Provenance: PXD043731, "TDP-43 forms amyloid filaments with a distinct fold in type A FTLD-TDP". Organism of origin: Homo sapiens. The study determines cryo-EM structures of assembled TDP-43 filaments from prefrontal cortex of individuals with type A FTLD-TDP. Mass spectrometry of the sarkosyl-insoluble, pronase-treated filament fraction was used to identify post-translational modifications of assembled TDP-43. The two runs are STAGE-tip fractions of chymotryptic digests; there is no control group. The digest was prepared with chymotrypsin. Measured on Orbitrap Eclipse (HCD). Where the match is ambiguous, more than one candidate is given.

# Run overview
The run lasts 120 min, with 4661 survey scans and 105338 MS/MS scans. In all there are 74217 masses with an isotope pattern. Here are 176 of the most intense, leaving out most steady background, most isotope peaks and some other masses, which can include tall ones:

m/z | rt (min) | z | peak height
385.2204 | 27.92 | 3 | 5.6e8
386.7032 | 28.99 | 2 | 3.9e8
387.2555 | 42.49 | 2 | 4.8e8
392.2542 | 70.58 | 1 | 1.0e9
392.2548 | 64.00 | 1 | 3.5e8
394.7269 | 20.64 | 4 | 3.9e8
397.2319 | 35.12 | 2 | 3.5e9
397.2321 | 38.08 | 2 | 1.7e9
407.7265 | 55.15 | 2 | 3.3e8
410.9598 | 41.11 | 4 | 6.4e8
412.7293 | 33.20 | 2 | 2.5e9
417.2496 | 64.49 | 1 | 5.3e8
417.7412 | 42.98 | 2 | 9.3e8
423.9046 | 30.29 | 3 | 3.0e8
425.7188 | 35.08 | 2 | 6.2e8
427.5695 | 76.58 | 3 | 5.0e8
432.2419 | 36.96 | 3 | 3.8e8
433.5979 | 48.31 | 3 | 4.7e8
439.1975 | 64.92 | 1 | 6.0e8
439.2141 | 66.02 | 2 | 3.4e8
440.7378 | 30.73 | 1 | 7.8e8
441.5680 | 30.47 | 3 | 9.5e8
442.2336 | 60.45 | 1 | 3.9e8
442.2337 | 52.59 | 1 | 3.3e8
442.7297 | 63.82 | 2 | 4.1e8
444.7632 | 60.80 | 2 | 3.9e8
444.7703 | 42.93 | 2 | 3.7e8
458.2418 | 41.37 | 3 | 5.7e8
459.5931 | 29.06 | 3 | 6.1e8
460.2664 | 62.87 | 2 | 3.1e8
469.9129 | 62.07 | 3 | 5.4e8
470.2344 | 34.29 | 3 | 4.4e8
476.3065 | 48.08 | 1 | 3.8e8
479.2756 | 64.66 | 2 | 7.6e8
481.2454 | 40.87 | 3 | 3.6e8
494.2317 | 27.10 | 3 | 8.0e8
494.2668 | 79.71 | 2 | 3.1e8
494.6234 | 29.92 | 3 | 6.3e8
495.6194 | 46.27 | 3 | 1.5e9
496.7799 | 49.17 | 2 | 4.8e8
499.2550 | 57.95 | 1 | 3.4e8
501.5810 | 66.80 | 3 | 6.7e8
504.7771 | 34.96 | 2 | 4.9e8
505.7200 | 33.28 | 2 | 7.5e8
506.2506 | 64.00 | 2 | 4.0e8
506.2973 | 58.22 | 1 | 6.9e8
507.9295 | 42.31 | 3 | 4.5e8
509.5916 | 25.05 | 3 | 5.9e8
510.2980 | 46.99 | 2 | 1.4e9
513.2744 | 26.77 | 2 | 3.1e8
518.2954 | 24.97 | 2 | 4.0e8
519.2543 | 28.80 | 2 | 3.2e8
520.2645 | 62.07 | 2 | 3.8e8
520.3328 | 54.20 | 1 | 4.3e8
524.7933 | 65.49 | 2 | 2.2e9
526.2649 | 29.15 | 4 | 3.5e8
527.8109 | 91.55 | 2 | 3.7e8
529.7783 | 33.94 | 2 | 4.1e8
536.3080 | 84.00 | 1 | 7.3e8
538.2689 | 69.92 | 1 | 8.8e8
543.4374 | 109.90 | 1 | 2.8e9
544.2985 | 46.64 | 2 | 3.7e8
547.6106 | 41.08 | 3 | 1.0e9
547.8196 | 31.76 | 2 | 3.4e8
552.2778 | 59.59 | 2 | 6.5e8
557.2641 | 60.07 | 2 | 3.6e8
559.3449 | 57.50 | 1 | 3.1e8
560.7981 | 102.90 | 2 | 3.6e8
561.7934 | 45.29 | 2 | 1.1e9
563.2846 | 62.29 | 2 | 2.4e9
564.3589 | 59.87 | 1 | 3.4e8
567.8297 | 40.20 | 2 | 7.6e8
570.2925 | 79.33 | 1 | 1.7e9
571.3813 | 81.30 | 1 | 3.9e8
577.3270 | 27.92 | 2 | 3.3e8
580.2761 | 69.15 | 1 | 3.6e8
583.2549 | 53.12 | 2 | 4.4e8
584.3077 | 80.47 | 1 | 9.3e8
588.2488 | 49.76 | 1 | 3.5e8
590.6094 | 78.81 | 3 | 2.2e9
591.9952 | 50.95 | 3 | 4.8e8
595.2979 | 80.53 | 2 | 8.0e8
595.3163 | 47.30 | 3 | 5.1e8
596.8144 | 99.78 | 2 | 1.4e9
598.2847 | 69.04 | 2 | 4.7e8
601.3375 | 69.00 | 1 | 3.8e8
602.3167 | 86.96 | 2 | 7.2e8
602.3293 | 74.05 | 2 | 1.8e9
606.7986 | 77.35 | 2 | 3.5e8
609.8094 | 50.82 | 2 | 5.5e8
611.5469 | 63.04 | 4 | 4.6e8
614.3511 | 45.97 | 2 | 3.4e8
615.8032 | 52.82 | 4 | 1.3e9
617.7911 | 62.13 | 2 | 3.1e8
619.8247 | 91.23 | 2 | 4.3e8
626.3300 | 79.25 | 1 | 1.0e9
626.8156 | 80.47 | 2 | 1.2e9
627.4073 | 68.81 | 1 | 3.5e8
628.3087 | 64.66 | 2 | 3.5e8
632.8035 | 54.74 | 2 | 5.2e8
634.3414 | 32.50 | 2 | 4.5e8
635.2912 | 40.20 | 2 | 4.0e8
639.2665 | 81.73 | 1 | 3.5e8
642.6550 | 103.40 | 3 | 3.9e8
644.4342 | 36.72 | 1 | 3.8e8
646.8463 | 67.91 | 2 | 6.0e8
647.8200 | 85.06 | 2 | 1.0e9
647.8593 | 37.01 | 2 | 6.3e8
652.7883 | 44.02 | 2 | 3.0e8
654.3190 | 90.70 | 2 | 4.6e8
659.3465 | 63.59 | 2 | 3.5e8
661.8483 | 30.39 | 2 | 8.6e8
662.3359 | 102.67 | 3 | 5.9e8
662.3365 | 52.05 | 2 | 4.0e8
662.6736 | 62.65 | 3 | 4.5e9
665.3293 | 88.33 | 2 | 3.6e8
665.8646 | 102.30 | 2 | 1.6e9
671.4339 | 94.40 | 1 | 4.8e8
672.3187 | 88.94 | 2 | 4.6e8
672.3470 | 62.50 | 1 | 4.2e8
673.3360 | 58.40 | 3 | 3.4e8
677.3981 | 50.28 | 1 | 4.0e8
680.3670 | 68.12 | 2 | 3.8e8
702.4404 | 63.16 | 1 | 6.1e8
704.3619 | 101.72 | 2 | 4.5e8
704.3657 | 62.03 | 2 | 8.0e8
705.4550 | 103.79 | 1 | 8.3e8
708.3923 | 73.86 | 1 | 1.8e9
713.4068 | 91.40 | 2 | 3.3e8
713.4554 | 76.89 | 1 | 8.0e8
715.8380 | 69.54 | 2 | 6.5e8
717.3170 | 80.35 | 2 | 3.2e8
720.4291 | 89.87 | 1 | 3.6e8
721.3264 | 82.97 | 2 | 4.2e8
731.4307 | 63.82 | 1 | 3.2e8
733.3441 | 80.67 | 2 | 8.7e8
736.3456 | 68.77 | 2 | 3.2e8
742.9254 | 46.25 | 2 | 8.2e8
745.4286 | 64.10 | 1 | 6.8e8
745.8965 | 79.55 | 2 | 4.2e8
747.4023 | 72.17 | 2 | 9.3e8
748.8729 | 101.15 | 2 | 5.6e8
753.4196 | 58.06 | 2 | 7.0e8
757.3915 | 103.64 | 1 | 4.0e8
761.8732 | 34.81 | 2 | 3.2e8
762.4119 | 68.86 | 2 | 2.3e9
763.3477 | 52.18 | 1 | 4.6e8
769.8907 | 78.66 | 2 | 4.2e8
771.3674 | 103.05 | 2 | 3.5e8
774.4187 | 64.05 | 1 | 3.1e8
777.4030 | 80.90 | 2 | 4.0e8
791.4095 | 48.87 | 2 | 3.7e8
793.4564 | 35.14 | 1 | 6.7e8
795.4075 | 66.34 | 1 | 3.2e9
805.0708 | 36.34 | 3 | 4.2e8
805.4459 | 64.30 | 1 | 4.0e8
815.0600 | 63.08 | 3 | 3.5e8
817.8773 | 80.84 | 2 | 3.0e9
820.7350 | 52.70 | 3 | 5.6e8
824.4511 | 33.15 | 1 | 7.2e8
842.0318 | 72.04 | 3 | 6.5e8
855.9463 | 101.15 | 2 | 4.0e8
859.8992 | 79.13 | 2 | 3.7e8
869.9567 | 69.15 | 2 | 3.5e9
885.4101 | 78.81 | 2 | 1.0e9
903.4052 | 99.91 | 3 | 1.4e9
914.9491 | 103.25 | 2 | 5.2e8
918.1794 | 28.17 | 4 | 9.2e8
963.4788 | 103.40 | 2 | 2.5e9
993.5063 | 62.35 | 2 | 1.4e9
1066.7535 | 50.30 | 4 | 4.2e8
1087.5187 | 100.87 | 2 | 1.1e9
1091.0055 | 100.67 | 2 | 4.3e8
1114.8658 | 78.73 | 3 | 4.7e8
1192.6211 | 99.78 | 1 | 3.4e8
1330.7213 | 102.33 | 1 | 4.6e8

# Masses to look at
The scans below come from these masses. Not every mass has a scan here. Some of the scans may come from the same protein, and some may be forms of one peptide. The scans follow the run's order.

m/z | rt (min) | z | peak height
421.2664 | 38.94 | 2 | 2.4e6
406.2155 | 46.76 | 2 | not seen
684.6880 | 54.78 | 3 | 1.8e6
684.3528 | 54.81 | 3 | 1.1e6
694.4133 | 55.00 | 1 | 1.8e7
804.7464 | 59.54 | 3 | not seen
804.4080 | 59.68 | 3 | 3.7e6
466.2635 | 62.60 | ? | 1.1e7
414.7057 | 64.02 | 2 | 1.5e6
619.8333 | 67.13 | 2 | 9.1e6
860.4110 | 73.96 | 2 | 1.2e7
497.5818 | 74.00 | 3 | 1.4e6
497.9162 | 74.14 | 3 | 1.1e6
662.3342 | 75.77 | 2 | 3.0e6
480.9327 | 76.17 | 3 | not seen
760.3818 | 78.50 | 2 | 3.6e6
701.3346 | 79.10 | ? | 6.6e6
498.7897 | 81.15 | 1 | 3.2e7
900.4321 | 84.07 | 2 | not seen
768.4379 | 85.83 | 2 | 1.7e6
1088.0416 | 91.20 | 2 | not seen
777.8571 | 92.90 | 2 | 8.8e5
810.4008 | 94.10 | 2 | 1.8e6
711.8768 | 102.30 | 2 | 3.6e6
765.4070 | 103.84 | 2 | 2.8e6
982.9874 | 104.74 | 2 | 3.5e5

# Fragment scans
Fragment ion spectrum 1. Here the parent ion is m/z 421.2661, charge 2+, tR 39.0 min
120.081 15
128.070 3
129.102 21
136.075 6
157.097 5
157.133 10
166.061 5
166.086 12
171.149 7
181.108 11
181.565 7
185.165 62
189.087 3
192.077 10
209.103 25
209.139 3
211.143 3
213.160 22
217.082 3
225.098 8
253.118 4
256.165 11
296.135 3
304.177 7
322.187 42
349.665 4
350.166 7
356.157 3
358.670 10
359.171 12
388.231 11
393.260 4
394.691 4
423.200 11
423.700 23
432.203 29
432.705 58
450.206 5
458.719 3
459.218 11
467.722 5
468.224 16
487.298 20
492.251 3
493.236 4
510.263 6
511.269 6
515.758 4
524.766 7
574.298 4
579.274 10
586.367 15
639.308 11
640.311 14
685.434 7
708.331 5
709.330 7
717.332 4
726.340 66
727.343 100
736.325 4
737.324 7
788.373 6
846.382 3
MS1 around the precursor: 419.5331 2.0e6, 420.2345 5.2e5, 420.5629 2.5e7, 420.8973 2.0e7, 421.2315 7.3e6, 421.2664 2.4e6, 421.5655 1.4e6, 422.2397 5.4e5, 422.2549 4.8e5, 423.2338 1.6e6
Top candidate: GVVVVGVGR
Confidence in the match: 0.70
Matched peaks: 388.231 -> y4+ | 487.298 -> y5+ | 586.367 -> y6+ | 685.434 -> y7+ | 157.097 -> b2+ | 256.165 -> b3+ | 129.102 -> a2+

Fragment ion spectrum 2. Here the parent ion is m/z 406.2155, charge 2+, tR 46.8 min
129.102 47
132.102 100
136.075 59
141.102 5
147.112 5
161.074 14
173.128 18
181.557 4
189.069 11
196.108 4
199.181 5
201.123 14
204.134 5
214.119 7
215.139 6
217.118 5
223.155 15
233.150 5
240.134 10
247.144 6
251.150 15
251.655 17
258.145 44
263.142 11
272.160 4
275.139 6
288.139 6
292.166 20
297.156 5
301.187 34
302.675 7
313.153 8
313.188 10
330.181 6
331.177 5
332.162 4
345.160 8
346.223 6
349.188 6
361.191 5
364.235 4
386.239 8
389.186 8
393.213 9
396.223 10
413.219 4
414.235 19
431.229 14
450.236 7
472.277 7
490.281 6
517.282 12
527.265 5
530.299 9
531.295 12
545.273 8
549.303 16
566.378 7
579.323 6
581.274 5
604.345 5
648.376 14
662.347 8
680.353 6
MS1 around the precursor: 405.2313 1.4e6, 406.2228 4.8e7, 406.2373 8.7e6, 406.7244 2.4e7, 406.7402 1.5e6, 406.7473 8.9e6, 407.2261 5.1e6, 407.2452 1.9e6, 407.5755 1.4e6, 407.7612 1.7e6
Top candidate: no peptide assigned

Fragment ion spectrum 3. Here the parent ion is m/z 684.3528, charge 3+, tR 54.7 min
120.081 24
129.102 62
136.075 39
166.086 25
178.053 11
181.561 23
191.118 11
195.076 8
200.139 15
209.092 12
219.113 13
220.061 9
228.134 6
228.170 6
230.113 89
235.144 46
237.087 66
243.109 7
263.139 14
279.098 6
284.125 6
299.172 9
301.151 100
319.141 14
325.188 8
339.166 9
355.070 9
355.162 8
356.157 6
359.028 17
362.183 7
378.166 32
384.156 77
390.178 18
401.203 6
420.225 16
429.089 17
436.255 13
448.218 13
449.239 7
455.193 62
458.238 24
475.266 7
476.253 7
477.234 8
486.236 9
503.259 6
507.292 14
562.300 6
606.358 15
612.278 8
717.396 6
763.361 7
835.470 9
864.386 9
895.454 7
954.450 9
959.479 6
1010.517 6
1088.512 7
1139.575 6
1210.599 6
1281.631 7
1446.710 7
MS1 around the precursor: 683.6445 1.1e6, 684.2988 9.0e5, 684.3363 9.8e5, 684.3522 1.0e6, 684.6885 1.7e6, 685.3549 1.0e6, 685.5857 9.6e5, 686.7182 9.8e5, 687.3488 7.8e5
Top candidate: VYDVKPGAEEQTQVAKAAF
Confidence in the match: 0.99
Matched peaks: 166.086 -> y1+ | 436.255 -> y4+ | 507.292 -> y5+ | 606.358 -> y6+ | 835.470 -> y8+ | 1446.710 -> y14+ | 263.139 -> b2+ | 378.166 -> b3+ | 477.234 -> b4+ | 959.479 -> b9+ | 1088.512 -> b10+ | 219.113 -> y2-H2O+ | 717.396 -> y7-NH3+ | 235.144 -> a2+ | 449.239 -> a4+ | 299.172 -> QVA internal | 355.162 -> PGAE internal | 120.081 -> imm(F) | 136.075 -> imm(Y)

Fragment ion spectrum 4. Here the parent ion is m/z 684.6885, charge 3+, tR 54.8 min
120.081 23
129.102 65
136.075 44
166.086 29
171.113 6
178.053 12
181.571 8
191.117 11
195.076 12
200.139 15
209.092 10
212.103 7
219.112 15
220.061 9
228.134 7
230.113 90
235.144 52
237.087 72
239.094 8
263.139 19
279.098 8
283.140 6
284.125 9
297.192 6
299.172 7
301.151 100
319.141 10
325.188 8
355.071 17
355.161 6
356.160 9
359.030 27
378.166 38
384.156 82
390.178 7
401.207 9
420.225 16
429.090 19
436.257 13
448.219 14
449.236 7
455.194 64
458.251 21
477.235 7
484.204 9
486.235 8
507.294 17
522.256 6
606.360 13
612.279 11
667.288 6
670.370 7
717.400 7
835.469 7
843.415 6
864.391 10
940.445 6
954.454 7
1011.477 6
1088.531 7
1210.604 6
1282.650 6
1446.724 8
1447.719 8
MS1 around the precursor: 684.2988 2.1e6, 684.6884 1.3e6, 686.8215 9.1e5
Top candidate: VYDVKPGAEEQTQVAKAAF via the M+1 peak
Confidence in the match: 0.99
Matched peaks: 166.086 -> y1+ | 436.257 -> y4+ | 507.294 -> y5+ | 606.360 -> y6+ | 835.469 -> y8+ | 1446.724 -> y14+ | 263.139 -> b2+ | 378.166 -> b3+ | 477.235 -> b4+ | 1088.531 -> b10+ | 219.112 -> y2-H2O+ | 717.400 -> y7-NH3+ | 235.144 -> a2+ | 299.172 -> QVA internal | 355.161 -> PGAE internal | 484.204 -> PGAEE internal | 120.081 -> imm(F) | 136.075 -> imm(Y) | 1447.719 -> y14+ iso1

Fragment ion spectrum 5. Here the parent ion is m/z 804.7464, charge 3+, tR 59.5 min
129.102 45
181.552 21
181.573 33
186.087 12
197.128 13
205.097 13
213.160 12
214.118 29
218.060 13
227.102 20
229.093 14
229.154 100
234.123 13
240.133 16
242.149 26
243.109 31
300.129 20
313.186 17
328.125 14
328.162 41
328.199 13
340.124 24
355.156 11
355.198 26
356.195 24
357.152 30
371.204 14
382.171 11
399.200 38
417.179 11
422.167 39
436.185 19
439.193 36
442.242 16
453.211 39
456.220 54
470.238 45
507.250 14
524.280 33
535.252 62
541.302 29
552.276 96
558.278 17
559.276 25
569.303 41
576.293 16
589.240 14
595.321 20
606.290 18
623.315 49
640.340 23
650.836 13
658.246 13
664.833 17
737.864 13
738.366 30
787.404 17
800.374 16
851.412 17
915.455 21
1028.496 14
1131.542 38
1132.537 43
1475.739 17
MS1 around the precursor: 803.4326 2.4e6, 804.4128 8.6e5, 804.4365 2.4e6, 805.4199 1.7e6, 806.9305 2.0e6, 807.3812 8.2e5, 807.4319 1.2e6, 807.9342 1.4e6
Top candidate: GC(cam)VPTREPPHPVFPEQPEKPL via the M+1 peak
Confidence in the match: 0.35
Matched peaks: 229.154 -> y2+ | 218.060 -> b2+ | 800.374 -> b7+ | 1131.542 -> b10+ | 737.864 -> b13++ | 606.290 -> b11-NH3++ | 738.366 -> b13++ iso1 | 1132.537 -> b10+ iso1

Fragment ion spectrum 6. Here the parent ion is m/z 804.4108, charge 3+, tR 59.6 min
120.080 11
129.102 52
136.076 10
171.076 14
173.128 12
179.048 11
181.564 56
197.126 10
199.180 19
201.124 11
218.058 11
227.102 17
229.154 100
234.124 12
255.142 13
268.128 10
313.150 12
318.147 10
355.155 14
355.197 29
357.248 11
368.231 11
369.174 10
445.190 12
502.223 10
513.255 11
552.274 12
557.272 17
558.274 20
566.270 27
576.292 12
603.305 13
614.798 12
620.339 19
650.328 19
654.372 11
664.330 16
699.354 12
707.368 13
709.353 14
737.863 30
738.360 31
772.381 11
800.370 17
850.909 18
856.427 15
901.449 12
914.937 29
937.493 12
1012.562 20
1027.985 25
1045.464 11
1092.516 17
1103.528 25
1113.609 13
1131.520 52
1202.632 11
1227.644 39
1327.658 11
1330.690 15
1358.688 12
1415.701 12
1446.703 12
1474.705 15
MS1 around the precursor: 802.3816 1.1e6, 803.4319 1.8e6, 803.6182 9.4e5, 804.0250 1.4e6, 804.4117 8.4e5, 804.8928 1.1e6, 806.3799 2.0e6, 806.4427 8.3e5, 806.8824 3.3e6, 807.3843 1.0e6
Top candidate: GC(cam)VPTREPPHPVFPEQPEKPL
Confidence in the match: 0.99
Matched peaks: 229.154 -> y2+ | 357.248 -> y3+ | 937.493 -> y8+ | 218.058 -> b2+ | 800.370 -> b7+ | 1131.520 -> b10+ | 566.270 -> b10++ | 614.798 -> b11++ | 1327.658 -> b12+ | 664.330 -> b12++ | 1474.705 -> b13+ | 737.863 -> b13++ | 850.909 -> b15++ | 914.937 -> b16++ | 1027.985 -> b18++ | 355.197 -> PEK internal | 502.223 -> FPEQ internal | 709.353 -> PEQPEK internal | 120.080 -> imm(F) | 738.360 -> b13++ iso1

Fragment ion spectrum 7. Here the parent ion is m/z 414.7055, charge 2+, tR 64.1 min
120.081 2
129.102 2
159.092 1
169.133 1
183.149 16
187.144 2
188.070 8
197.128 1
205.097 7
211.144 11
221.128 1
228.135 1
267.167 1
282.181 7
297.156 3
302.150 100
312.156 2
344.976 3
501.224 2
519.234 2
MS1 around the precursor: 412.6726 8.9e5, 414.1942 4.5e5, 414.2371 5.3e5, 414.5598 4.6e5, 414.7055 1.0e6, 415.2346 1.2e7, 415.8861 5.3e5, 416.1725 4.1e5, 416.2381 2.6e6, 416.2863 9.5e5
Top candidate: no reliable match

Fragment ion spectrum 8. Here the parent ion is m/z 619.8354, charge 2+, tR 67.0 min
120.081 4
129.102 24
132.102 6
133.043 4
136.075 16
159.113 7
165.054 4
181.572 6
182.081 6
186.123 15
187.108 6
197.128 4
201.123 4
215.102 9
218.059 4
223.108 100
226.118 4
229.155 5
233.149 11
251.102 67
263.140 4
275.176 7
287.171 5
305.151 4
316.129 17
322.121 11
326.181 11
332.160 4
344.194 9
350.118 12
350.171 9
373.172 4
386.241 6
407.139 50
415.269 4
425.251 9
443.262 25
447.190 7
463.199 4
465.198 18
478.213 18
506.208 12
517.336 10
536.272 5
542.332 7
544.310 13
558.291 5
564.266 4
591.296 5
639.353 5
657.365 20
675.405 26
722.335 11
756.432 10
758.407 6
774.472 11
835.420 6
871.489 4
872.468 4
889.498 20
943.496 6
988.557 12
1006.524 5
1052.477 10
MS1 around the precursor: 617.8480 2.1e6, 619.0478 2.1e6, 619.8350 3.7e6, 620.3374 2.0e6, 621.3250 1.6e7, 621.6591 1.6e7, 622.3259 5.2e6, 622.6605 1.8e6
Top candidate: SYVDVGTGKVTL
Confidence in the match: 0.99
Matched peaks: 132.102 -> y1+ | 233.149 -> y2+ | 517.336 -> y5+ | 675.405 -> y7+ | 774.472 -> y8+ | 889.498 -> y9+ | 251.102 -> b2+ | 350.171 -> b3+ | 465.198 -> b4+ | 564.266 -> b5+ | 722.335 -> b7+ | 1006.524 -> b10+ | 871.489 -> y9-H2O+ | 872.468 -> y9-NH3+ | 332.160 -> b3-H2O+ | 447.190 -> b4-H2O+ | 223.108 -> a2+ | 536.272 -> a5+ | 186.123 -> GK internal | 187.108 -> VD-CO internal | 201.123 -> VT internal | 215.102 -> VD internal | 263.140 -> YV internal | 287.171 -> TGK internal | 344.194 -> GTGK internal | 373.172 -> DVGT internal | 386.241 -> TGKV internal | 136.075 -> imm(Y)

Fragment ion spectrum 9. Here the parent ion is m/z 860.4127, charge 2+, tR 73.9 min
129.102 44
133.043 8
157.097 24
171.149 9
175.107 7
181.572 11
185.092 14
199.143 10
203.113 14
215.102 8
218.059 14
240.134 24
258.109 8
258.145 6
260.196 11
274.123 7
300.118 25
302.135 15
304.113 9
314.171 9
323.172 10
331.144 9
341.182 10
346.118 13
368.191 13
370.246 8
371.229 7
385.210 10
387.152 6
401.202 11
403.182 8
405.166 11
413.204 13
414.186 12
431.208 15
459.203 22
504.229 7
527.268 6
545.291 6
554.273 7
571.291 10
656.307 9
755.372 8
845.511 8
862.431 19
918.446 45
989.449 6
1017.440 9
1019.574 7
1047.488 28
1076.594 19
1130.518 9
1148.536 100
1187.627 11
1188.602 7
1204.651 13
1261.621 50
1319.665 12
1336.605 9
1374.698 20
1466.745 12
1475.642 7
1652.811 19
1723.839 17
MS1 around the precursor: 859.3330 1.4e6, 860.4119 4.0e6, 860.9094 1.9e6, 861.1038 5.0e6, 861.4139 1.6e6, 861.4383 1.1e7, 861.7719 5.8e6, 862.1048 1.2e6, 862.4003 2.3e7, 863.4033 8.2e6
Top candidate: GAGC(cam)LITEGC(cam)RGEGGIL
Confidence in the match: 0.99
Matched peaks: 545.291 -> y6+ | 918.446 -> y9+ | 1047.488 -> y10+ | 1148.536 -> y11+ | 1261.621 -> y12+ | 1374.698 -> y13+ | 346.118 -> b4+ | 459.203 -> b5+ | 1475.642 -> b15+ | 1130.518 -> y11-H2O+ | 554.273 -> b6-H2O+ | 431.208 -> a5+ | 331.144 -> GC(cam)L internal | 401.202 -> ITEG internal | 133.043 -> imm(C(cam))

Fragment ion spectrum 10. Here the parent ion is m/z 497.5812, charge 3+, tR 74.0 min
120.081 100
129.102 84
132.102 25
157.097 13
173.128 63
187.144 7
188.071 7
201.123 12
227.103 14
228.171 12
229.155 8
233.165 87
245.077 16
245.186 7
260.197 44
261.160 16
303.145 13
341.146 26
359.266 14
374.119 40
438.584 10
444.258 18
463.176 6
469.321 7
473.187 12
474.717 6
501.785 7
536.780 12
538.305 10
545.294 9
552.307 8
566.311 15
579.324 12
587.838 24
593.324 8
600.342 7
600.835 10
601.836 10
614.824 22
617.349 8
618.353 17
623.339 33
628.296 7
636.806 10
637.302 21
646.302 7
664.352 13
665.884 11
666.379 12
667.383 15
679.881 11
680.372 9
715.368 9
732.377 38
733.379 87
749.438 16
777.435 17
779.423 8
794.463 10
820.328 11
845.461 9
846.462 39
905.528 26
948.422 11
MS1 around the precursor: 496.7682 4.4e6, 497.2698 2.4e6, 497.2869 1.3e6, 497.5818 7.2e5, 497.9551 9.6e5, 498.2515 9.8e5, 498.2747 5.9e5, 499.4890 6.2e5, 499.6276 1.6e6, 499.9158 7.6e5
Top candidate: SIQTIKEDLC(cam)HF
Confidence in the match: 0.90
Matched peaks: 303.145 -> y2+ | 463.176 -> y3+ | 820.328 -> y6+ | 948.422 -> y7+ | 474.717 -> y7++ | 201.123 -> b2+ | 636.806 -> y10-H2O++ | 637.302 -> y10-NH3++ | 173.128 -> a2+ | 120.081 -> imm(F)

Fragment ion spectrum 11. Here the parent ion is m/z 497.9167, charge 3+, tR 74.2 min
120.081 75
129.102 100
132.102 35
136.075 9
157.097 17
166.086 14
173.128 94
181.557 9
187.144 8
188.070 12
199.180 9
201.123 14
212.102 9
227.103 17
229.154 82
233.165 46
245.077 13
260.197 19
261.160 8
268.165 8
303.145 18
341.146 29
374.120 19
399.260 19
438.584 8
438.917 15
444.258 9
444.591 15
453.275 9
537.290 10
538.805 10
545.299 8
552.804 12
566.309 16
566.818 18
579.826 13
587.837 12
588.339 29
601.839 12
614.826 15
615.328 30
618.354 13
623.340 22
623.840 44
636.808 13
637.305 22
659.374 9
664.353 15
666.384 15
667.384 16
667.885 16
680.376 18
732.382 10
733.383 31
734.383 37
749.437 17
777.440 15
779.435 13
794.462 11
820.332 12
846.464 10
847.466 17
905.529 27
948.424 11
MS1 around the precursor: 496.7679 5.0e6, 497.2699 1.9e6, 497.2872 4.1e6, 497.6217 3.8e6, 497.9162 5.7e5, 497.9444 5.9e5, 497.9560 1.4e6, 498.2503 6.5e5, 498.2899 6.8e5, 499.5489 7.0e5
Top candidate: SIQTIKEDLC(cam)HF via the M+1 peak
Confidence in the match: 0.85
Matched peaks: 166.086 -> y1+ | 303.145 -> y2+ | 820.332 -> y6+ | 948.424 -> y7+ | 201.123 -> b2+ | 636.808 -> y10-H2O++ | 173.128 -> a2+ | 120.081 -> imm(F) | 637.305 -> y10-H2O++ iso1

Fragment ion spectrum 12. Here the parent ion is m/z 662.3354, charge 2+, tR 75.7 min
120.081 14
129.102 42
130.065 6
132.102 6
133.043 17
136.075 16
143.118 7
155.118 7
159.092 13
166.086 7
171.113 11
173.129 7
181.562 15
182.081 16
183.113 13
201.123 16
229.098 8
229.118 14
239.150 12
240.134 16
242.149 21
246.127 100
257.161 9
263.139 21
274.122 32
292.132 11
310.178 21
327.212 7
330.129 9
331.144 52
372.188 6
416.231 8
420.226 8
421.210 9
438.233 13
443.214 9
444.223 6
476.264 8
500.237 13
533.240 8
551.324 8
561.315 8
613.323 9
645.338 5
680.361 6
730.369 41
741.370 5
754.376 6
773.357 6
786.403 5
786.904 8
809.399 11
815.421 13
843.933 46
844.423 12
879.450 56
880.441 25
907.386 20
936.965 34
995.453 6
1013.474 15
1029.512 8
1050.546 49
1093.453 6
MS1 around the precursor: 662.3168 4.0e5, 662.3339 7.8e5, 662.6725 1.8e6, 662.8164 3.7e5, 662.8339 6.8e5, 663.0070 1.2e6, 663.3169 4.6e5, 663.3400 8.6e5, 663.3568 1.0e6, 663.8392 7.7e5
Top candidate: C(cam)LGLAEEIQKY
Confidence in the match: 0.99
Matched peaks: 182.081 -> y1+ | 310.178 -> y2+ | 438.233 -> y3+ | 551.324 -> y4+ | 680.361 -> y5+ | 809.399 -> y6+ | 880.441 -> y7+ | 1050.546 -> y9+ | 274.122 -> b2+ | 331.144 -> b3+ | 444.223 -> b4+ | 773.357 -> b7+ | 420.226 -> y3-H2O+ | 421.210 -> y3-NH3+ | 133.043 -> a1+ | 246.127 -> a2+ | 416.231 -> a4+ | 242.149 -> GLA internal | 330.129 -> AEE internal | 443.214 -> LAEE internal | 500.237 -> EEIQ internal | 136.075 -> imm(Y)

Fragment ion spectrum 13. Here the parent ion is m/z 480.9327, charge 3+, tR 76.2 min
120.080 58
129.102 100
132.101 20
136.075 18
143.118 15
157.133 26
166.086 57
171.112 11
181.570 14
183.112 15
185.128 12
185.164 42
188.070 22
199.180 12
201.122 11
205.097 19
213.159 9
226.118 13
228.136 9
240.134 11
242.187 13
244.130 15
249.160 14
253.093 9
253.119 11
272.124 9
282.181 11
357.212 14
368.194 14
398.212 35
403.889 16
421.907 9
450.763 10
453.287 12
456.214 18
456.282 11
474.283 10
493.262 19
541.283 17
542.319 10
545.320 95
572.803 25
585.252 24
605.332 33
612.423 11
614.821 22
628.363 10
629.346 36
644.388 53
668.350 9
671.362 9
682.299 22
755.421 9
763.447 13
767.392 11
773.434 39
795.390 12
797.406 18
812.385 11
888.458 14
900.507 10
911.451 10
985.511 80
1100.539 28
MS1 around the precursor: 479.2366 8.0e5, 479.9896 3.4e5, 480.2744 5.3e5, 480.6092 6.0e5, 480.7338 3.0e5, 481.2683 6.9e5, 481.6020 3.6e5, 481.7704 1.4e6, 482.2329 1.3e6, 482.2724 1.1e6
Top candidate: VIKDPDEVARLW
Confidence in the match: 0.99
Matched peaks: 205.097 -> y1+ | 474.283 -> y3+ | 545.320 -> y4+ | 644.388 -> y5+ | 773.434 -> y6+ | 888.458 -> y7+ | 985.511 -> y8+ | 493.262 -> y8++ | 1100.539 -> y9+ | 614.821 -> y10++ | 671.362 -> y11++ | 213.159 -> b2+ | 456.282 -> b4+ | 797.406 -> b7+ | 755.421 -> y6-H2O+ | 185.164 -> a2+ | 357.212 -> IKD internal

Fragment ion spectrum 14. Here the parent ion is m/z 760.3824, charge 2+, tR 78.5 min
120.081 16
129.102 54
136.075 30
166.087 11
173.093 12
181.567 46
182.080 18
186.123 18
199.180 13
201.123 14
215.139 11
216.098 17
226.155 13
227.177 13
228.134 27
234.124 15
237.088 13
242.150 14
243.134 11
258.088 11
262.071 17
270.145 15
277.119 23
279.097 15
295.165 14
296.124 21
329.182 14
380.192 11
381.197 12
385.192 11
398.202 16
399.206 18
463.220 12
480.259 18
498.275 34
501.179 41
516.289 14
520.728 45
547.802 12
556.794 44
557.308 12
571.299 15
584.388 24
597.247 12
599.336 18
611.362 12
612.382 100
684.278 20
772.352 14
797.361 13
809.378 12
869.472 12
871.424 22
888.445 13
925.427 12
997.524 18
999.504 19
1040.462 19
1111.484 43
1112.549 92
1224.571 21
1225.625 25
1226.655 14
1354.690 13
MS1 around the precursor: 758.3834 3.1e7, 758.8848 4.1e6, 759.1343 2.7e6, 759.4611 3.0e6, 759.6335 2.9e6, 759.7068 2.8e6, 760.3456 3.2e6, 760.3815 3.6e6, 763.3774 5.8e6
Top candidate: ITRAGLPC(cam)QDLEF
Confidence in the match: 0.99
Matched peaks: 166.087 -> y1+ | 215.139 -> b2+ | 612.382 -> b6+ | 869.472 -> b8+ | 997.524 -> b9+ | 1112.549 -> b10+ | 1225.625 -> b11+ | 1354.690 -> b12+ | 277.119 -> y2-H2O+ | 584.388 -> a6+ | 242.150 -> AGL internal | 501.179 -> PC(cam)QD internal | 120.081 -> imm(F)

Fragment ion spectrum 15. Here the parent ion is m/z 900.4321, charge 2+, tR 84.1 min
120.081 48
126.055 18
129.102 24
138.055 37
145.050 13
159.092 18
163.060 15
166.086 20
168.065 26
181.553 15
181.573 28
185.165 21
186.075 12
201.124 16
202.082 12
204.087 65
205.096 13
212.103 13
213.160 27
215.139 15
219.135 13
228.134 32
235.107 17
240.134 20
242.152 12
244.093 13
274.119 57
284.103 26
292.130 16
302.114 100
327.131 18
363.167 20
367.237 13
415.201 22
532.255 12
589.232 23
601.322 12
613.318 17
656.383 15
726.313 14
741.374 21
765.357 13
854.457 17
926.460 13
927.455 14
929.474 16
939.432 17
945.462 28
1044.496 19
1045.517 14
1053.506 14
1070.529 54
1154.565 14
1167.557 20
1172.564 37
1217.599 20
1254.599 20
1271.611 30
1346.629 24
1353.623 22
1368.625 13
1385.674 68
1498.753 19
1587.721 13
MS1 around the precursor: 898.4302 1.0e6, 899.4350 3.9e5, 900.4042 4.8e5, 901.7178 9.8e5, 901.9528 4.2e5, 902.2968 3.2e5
Top candidate: DWINVQDRPNDVESL
Confidence in the match: 0.99
Matched peaks: 219.135 -> y2+ | 929.474 -> y8+ | 1044.496 -> y9+ | 1172.564 -> y10+ | 1271.611 -> y11+ | 1385.674 -> y12+ | 1498.753 -> y13+ | 302.114 -> b2+ | 415.201 -> b3+ | 1353.623 -> b11+ | 201.124 -> y2-H2O+ | 1154.565 -> y10-H2O+ | 1254.599 -> y11-NH3+ | 1368.625 -> y12-NH3+ | 741.374 -> y13-NH3++ | 284.103 -> b2-H2O+ | 274.119 -> a2+ | 327.131 -> PND internal | 159.092 -> imm(W)

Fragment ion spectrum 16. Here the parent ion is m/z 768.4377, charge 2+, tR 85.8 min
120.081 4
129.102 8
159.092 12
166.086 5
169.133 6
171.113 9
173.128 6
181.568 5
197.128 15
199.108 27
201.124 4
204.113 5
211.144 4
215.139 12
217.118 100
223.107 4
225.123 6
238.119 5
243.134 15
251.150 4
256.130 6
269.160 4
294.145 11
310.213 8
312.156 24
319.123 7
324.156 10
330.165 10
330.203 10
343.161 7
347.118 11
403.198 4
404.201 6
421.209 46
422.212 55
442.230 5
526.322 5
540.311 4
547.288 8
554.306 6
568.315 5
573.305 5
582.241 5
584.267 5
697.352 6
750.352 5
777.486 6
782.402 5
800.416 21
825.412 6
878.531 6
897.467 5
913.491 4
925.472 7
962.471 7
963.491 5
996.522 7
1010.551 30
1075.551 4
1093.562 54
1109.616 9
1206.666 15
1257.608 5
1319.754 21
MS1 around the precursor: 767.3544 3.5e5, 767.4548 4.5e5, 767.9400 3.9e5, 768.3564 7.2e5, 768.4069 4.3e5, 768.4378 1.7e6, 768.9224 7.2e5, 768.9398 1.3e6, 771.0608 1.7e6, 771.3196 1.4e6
Top candidate: AGVDVTKEPIPVLPT
Confidence in the match: 0.99
Matched peaks: 217.118 -> y2+ | 330.203 -> y3+ | 526.322 -> y5+ | 343.161 -> b4+ | 442.230 -> b5+ | 800.416 -> b8+ | 897.467 -> b9+ | 1010.551 -> b10+ | 554.306 -> b11++ | 1206.666 -> b12+ | 1319.754 -> b13+ | 199.108 -> y2-H2O+ | 782.402 -> b8-H2O+ | 310.213 -> IPV internal

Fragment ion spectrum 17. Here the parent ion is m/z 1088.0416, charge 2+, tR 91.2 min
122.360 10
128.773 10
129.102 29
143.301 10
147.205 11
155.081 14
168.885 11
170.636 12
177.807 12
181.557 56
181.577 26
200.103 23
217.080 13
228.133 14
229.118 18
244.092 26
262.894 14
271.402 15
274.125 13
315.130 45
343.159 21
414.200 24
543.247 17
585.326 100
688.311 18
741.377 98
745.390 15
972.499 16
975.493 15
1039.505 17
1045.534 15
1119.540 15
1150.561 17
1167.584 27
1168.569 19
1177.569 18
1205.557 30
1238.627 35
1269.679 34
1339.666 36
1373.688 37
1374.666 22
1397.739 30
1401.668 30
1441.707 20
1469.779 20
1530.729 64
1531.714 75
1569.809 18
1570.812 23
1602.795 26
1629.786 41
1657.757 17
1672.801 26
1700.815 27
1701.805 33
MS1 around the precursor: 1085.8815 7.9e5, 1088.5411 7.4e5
Top candidate: GVMDTTTAQGRSPVEVAQDVL via the M+1 peak
Confidence in the match: 0.90
Matched peaks: 1269.679 -> y12+ | 1397.739 -> y13+ | 1569.809 -> y15+ | 1205.557 -> b12+ | 1401.668 -> b14+ | 1530.729 -> b15+ | 1629.786 -> b16+ | 1700.815 -> b17+ | 688.311 -> b7-H2O+ | 129.102 -> a2+ | 1373.688 -> a14+ | 315.130 -> AQD internal | 343.159 -> QDV internal | 414.200 -> VAQD internal | 1570.812 -> y15+ iso1 | 1701.805 -> b17+ iso1

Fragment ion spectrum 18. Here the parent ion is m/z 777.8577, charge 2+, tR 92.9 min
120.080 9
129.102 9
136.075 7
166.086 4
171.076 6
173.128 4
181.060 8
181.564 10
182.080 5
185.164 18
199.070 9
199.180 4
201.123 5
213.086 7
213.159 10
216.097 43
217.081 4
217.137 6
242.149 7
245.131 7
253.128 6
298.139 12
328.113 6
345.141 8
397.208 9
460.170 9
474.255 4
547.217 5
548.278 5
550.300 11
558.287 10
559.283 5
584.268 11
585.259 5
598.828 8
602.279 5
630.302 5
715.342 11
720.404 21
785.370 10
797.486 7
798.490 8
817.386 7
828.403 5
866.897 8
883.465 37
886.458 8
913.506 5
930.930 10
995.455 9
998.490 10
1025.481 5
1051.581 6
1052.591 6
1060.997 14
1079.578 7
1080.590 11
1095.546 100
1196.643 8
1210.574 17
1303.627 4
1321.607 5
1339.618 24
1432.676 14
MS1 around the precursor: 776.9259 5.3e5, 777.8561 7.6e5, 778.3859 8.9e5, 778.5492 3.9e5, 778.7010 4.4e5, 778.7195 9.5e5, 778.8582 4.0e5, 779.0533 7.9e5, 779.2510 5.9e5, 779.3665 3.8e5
Top candidate: SQEDPDYGIRDLF
Confidence in the match: 0.99
Matched peaks: 166.086 -> y1+ | 550.300 -> y4+ | 720.404 -> y6+ | 883.465 -> y7+ | 998.490 -> y8+ | 1095.546 -> y9+ | 548.278 -> y9++ | 1210.574 -> y10+ | 1339.618 -> y11+ | 216.097 -> b2+ | 345.141 -> b3+ | 460.170 -> b4+ | 1321.607 -> y11-H2O+ | 199.070 -> b2-NH3+ | 328.113 -> b3-NH3+ | 213.086 -> DP internal | 120.080 -> imm(F) | 136.075 -> imm(Y)

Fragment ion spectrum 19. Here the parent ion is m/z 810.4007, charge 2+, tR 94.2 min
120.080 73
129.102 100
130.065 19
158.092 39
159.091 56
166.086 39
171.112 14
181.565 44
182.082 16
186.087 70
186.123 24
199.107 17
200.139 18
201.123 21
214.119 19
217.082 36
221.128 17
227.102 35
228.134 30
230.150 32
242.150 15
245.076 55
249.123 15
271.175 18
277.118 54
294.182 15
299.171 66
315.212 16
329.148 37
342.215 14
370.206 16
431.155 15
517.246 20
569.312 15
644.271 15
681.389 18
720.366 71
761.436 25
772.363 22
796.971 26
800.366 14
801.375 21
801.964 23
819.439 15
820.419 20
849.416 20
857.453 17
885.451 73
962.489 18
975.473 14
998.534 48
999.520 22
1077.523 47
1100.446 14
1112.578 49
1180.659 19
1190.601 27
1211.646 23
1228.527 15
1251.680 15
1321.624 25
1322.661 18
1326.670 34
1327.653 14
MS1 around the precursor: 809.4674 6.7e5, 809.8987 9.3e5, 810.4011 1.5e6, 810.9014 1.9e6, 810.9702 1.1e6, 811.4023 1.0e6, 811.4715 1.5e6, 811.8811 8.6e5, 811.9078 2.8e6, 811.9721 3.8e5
Top candidate: NAIATGKYPSWTFY via the M+1 peak
Confidence in the match: 0.85
Matched peaks: 182.082 -> y1+ | 329.148 -> y2+ | 800.366 -> y6+ | 186.087 -> b2+ | 299.171 -> b3+ | 370.206 -> b4+ | 819.439 -> b8+ | 158.092 -> a2+ | 271.175 -> a3+ | 342.215 -> a4+ | 801.375 -> prec-NH3++ | 120.080 -> imm(F) | 159.091 -> imm(W)

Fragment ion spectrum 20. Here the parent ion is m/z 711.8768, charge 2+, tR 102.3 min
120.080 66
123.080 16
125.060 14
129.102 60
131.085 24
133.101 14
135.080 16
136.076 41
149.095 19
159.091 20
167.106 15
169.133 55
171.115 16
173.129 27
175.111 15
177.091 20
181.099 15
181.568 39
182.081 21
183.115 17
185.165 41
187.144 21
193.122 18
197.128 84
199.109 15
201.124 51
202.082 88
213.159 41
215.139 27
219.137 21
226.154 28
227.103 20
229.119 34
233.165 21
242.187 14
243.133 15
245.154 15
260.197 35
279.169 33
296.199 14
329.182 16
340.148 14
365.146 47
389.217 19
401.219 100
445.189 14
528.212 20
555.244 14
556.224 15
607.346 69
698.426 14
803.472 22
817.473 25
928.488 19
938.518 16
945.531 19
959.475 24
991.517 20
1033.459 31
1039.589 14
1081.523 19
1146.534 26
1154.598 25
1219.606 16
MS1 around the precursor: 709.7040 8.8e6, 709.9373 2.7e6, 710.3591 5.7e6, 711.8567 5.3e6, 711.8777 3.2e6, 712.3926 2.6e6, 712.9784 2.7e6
Top candidate: SNYLQSIEDIKL
Confidence in the match: 0.90
Matched peaks: 260.197 -> y2+ | 817.473 -> y7+ | 945.531 -> y8+ | 202.082 -> b2+ | 365.146 -> b3+ | 242.187 -> y2-H2O+ | 928.488 -> y8-NH3+ | 1033.459 -> b9-NH3+ | 1146.534 -> b10-NH3+ | 136.076 -> imm(Y)

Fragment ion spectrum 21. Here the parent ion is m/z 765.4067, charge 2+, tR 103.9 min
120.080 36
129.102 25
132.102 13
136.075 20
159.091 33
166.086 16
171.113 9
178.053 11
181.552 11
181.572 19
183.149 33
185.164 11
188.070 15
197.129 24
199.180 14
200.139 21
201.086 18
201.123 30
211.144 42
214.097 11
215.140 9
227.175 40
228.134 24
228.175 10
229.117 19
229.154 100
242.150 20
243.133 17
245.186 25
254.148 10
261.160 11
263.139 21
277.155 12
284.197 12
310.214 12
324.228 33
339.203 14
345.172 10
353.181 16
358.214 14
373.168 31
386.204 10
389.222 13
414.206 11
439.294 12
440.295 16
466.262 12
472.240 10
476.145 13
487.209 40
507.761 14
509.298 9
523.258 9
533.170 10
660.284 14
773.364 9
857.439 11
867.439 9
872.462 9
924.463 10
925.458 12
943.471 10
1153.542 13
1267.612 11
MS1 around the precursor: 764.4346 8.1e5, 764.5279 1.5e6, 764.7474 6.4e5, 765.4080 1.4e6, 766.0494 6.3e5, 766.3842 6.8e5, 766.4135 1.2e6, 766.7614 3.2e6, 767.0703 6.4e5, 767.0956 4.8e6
Top candidate: DLTDSGAIVAAAAEIL
Confidence in the match: 0.90
Matched peaks: 132.102 -> y1+ | 245.186 -> y2+ | 229.117 -> b2+ | 660.284 -> b7+ | 773.364 -> b8+ | 943.471 -> b10+ | 227.175 -> y2-H2O+ | 925.458 -> b10-H2O+ | 1267.612 -> b14-H2O+ | 201.123 -> a2+

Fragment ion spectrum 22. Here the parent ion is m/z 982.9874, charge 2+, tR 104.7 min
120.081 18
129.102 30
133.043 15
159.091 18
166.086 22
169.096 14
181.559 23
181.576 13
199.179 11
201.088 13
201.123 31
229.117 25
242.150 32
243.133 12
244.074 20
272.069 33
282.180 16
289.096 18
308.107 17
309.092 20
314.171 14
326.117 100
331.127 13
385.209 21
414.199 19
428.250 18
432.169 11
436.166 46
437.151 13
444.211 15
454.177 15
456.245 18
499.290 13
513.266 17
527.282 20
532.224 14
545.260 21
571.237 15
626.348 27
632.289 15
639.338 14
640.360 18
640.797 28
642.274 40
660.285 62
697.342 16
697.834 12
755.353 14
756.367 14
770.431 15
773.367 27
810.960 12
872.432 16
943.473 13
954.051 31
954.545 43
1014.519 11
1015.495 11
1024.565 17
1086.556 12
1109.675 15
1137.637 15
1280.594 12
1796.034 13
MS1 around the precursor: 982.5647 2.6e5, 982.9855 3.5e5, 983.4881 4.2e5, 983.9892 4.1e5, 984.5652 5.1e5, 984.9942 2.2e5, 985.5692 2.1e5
Against scan 21, this peptide measures about 435.16 Da heavier. Recurring here: that scan's b2+, b7+, b8+ and b10+.
Top candidate: DLTDSGAIVAAAAEILQC(cam)F
Confidence in the match: 0.99
Matched peaks: 166.086 -> y1+ | 326.117 -> y2+ | 454.177 -> y3+ | 229.117 -> b2+ | 532.224 -> b5+ | 660.285 -> b7+ | 773.367 -> b8+ | 872.432 -> b9+ | 943.473 -> b10+ | 1014.519 -> b11+ | 308.107 -> y2-H2O+ | 436.166 -> y3-H2O+ | 437.151 -> y3-NH3+ | 571.237 -> b6-H2O+ | 642.274 -> b7-H2O+ | 755.353 -> b8-H2O+ | 201.123 -> a2+ | 632.289 -> a7+ | 242.150 -> GAI internal | 314.171 -> AEI internal | 331.127 -> DSGA internal | 385.209 -> AAEI internal | 120.081 -> imm(F) | 133.043 -> imm(C(cam))

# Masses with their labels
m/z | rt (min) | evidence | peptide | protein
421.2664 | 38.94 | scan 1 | GVVVVGVGR (uncertain) | BLVRA, if the peptide is right
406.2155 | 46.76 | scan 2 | not assigned | -
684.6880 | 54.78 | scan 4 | VYDVKPGAEEQTQVAKAAF via the M+1 peak | SCYL1
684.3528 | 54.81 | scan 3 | VYDVKPGAEEQTQVAKAAF | SCYL1
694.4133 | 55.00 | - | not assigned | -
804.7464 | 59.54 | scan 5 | GC(cam)VPTREPPHPVFPEQPEKPL via the M+1 peak (only a guess) | DTNB, if the peptide is right
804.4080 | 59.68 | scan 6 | GC(cam)VPTREPPHPVFPEQPEKPL | DTNB
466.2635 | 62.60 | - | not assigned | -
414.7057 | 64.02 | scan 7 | not assigned | -
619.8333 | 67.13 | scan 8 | SYVDVGTGKVTL | SDHA
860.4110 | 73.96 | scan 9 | GAGC(cam)LITEGC(cam)RGEGGIL | SDHA
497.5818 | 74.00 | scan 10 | SIQTIKEDLC(cam)HF | RB1CC1
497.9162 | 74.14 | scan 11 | SIQTIKEDLC(cam)HF via the M+1 peak | RB1CC1
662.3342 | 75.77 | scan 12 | C(cam)LGLAEEIQKY | BLVRA
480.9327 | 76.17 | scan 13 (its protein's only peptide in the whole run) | VIKDPDEVARLW | ERFL (or a close relative) (rests on one peptide)
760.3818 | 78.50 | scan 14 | ITRAGLPC(cam)QDLEF | SDHA
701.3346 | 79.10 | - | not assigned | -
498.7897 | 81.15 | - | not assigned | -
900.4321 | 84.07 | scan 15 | DWINVQDRPNDVESL | RB1CC1
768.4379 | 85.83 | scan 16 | AGVDVTKEPIPVLPT | SDHA
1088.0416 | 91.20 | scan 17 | GVMDTTTAQGRSPVEVAQDVL via the M+1 peak | DHRS7B
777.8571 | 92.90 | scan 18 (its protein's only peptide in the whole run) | SQEDPDYGIRDLF | CAT (rests on one peptide)
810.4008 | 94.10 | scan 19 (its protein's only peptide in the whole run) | NAIATGKYPSWTFY via the M+1 peak | CAT (rests on one peptide)
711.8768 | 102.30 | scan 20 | SNYLQSIEDIKL | RB1CC1
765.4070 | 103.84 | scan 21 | DLTDSGAIVAAAAEIL | DHRS7B
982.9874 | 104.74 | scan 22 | DLTDSGAIVAAAAEILQC(cam)F | DHRS7B

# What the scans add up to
- Scans 8, 9, 14 and 16: 4 peptides of Succinate dehydrogenase [ubiquinone] flavoprotein subunit, mitochondrial (SDHA, P31040). These scans cover residues 280-292, 302-318, 391-405 and 628-639 of its 664 residues.
- Scans 10, 11, 15 and 20: 3 peptides of RB1-inducible coiled-coil protein 1 (RB1CC1, Q8TDY2). These scans cover residues 176-187, 310-324 and 811-822 of its 1594 residues.
- Scans 17, 21 and 22: 3 peptides of Dehydrogenase/reductase SDR family member 7B (DHRS7B, Q6IAN0). These scans cover residues 115-133 and 257-277 of its 325 residues.
- Scans 18 and 19: 2 peptides of Catalase (CAT, P04040). These scans cover residues 254-280 of its 527 residues.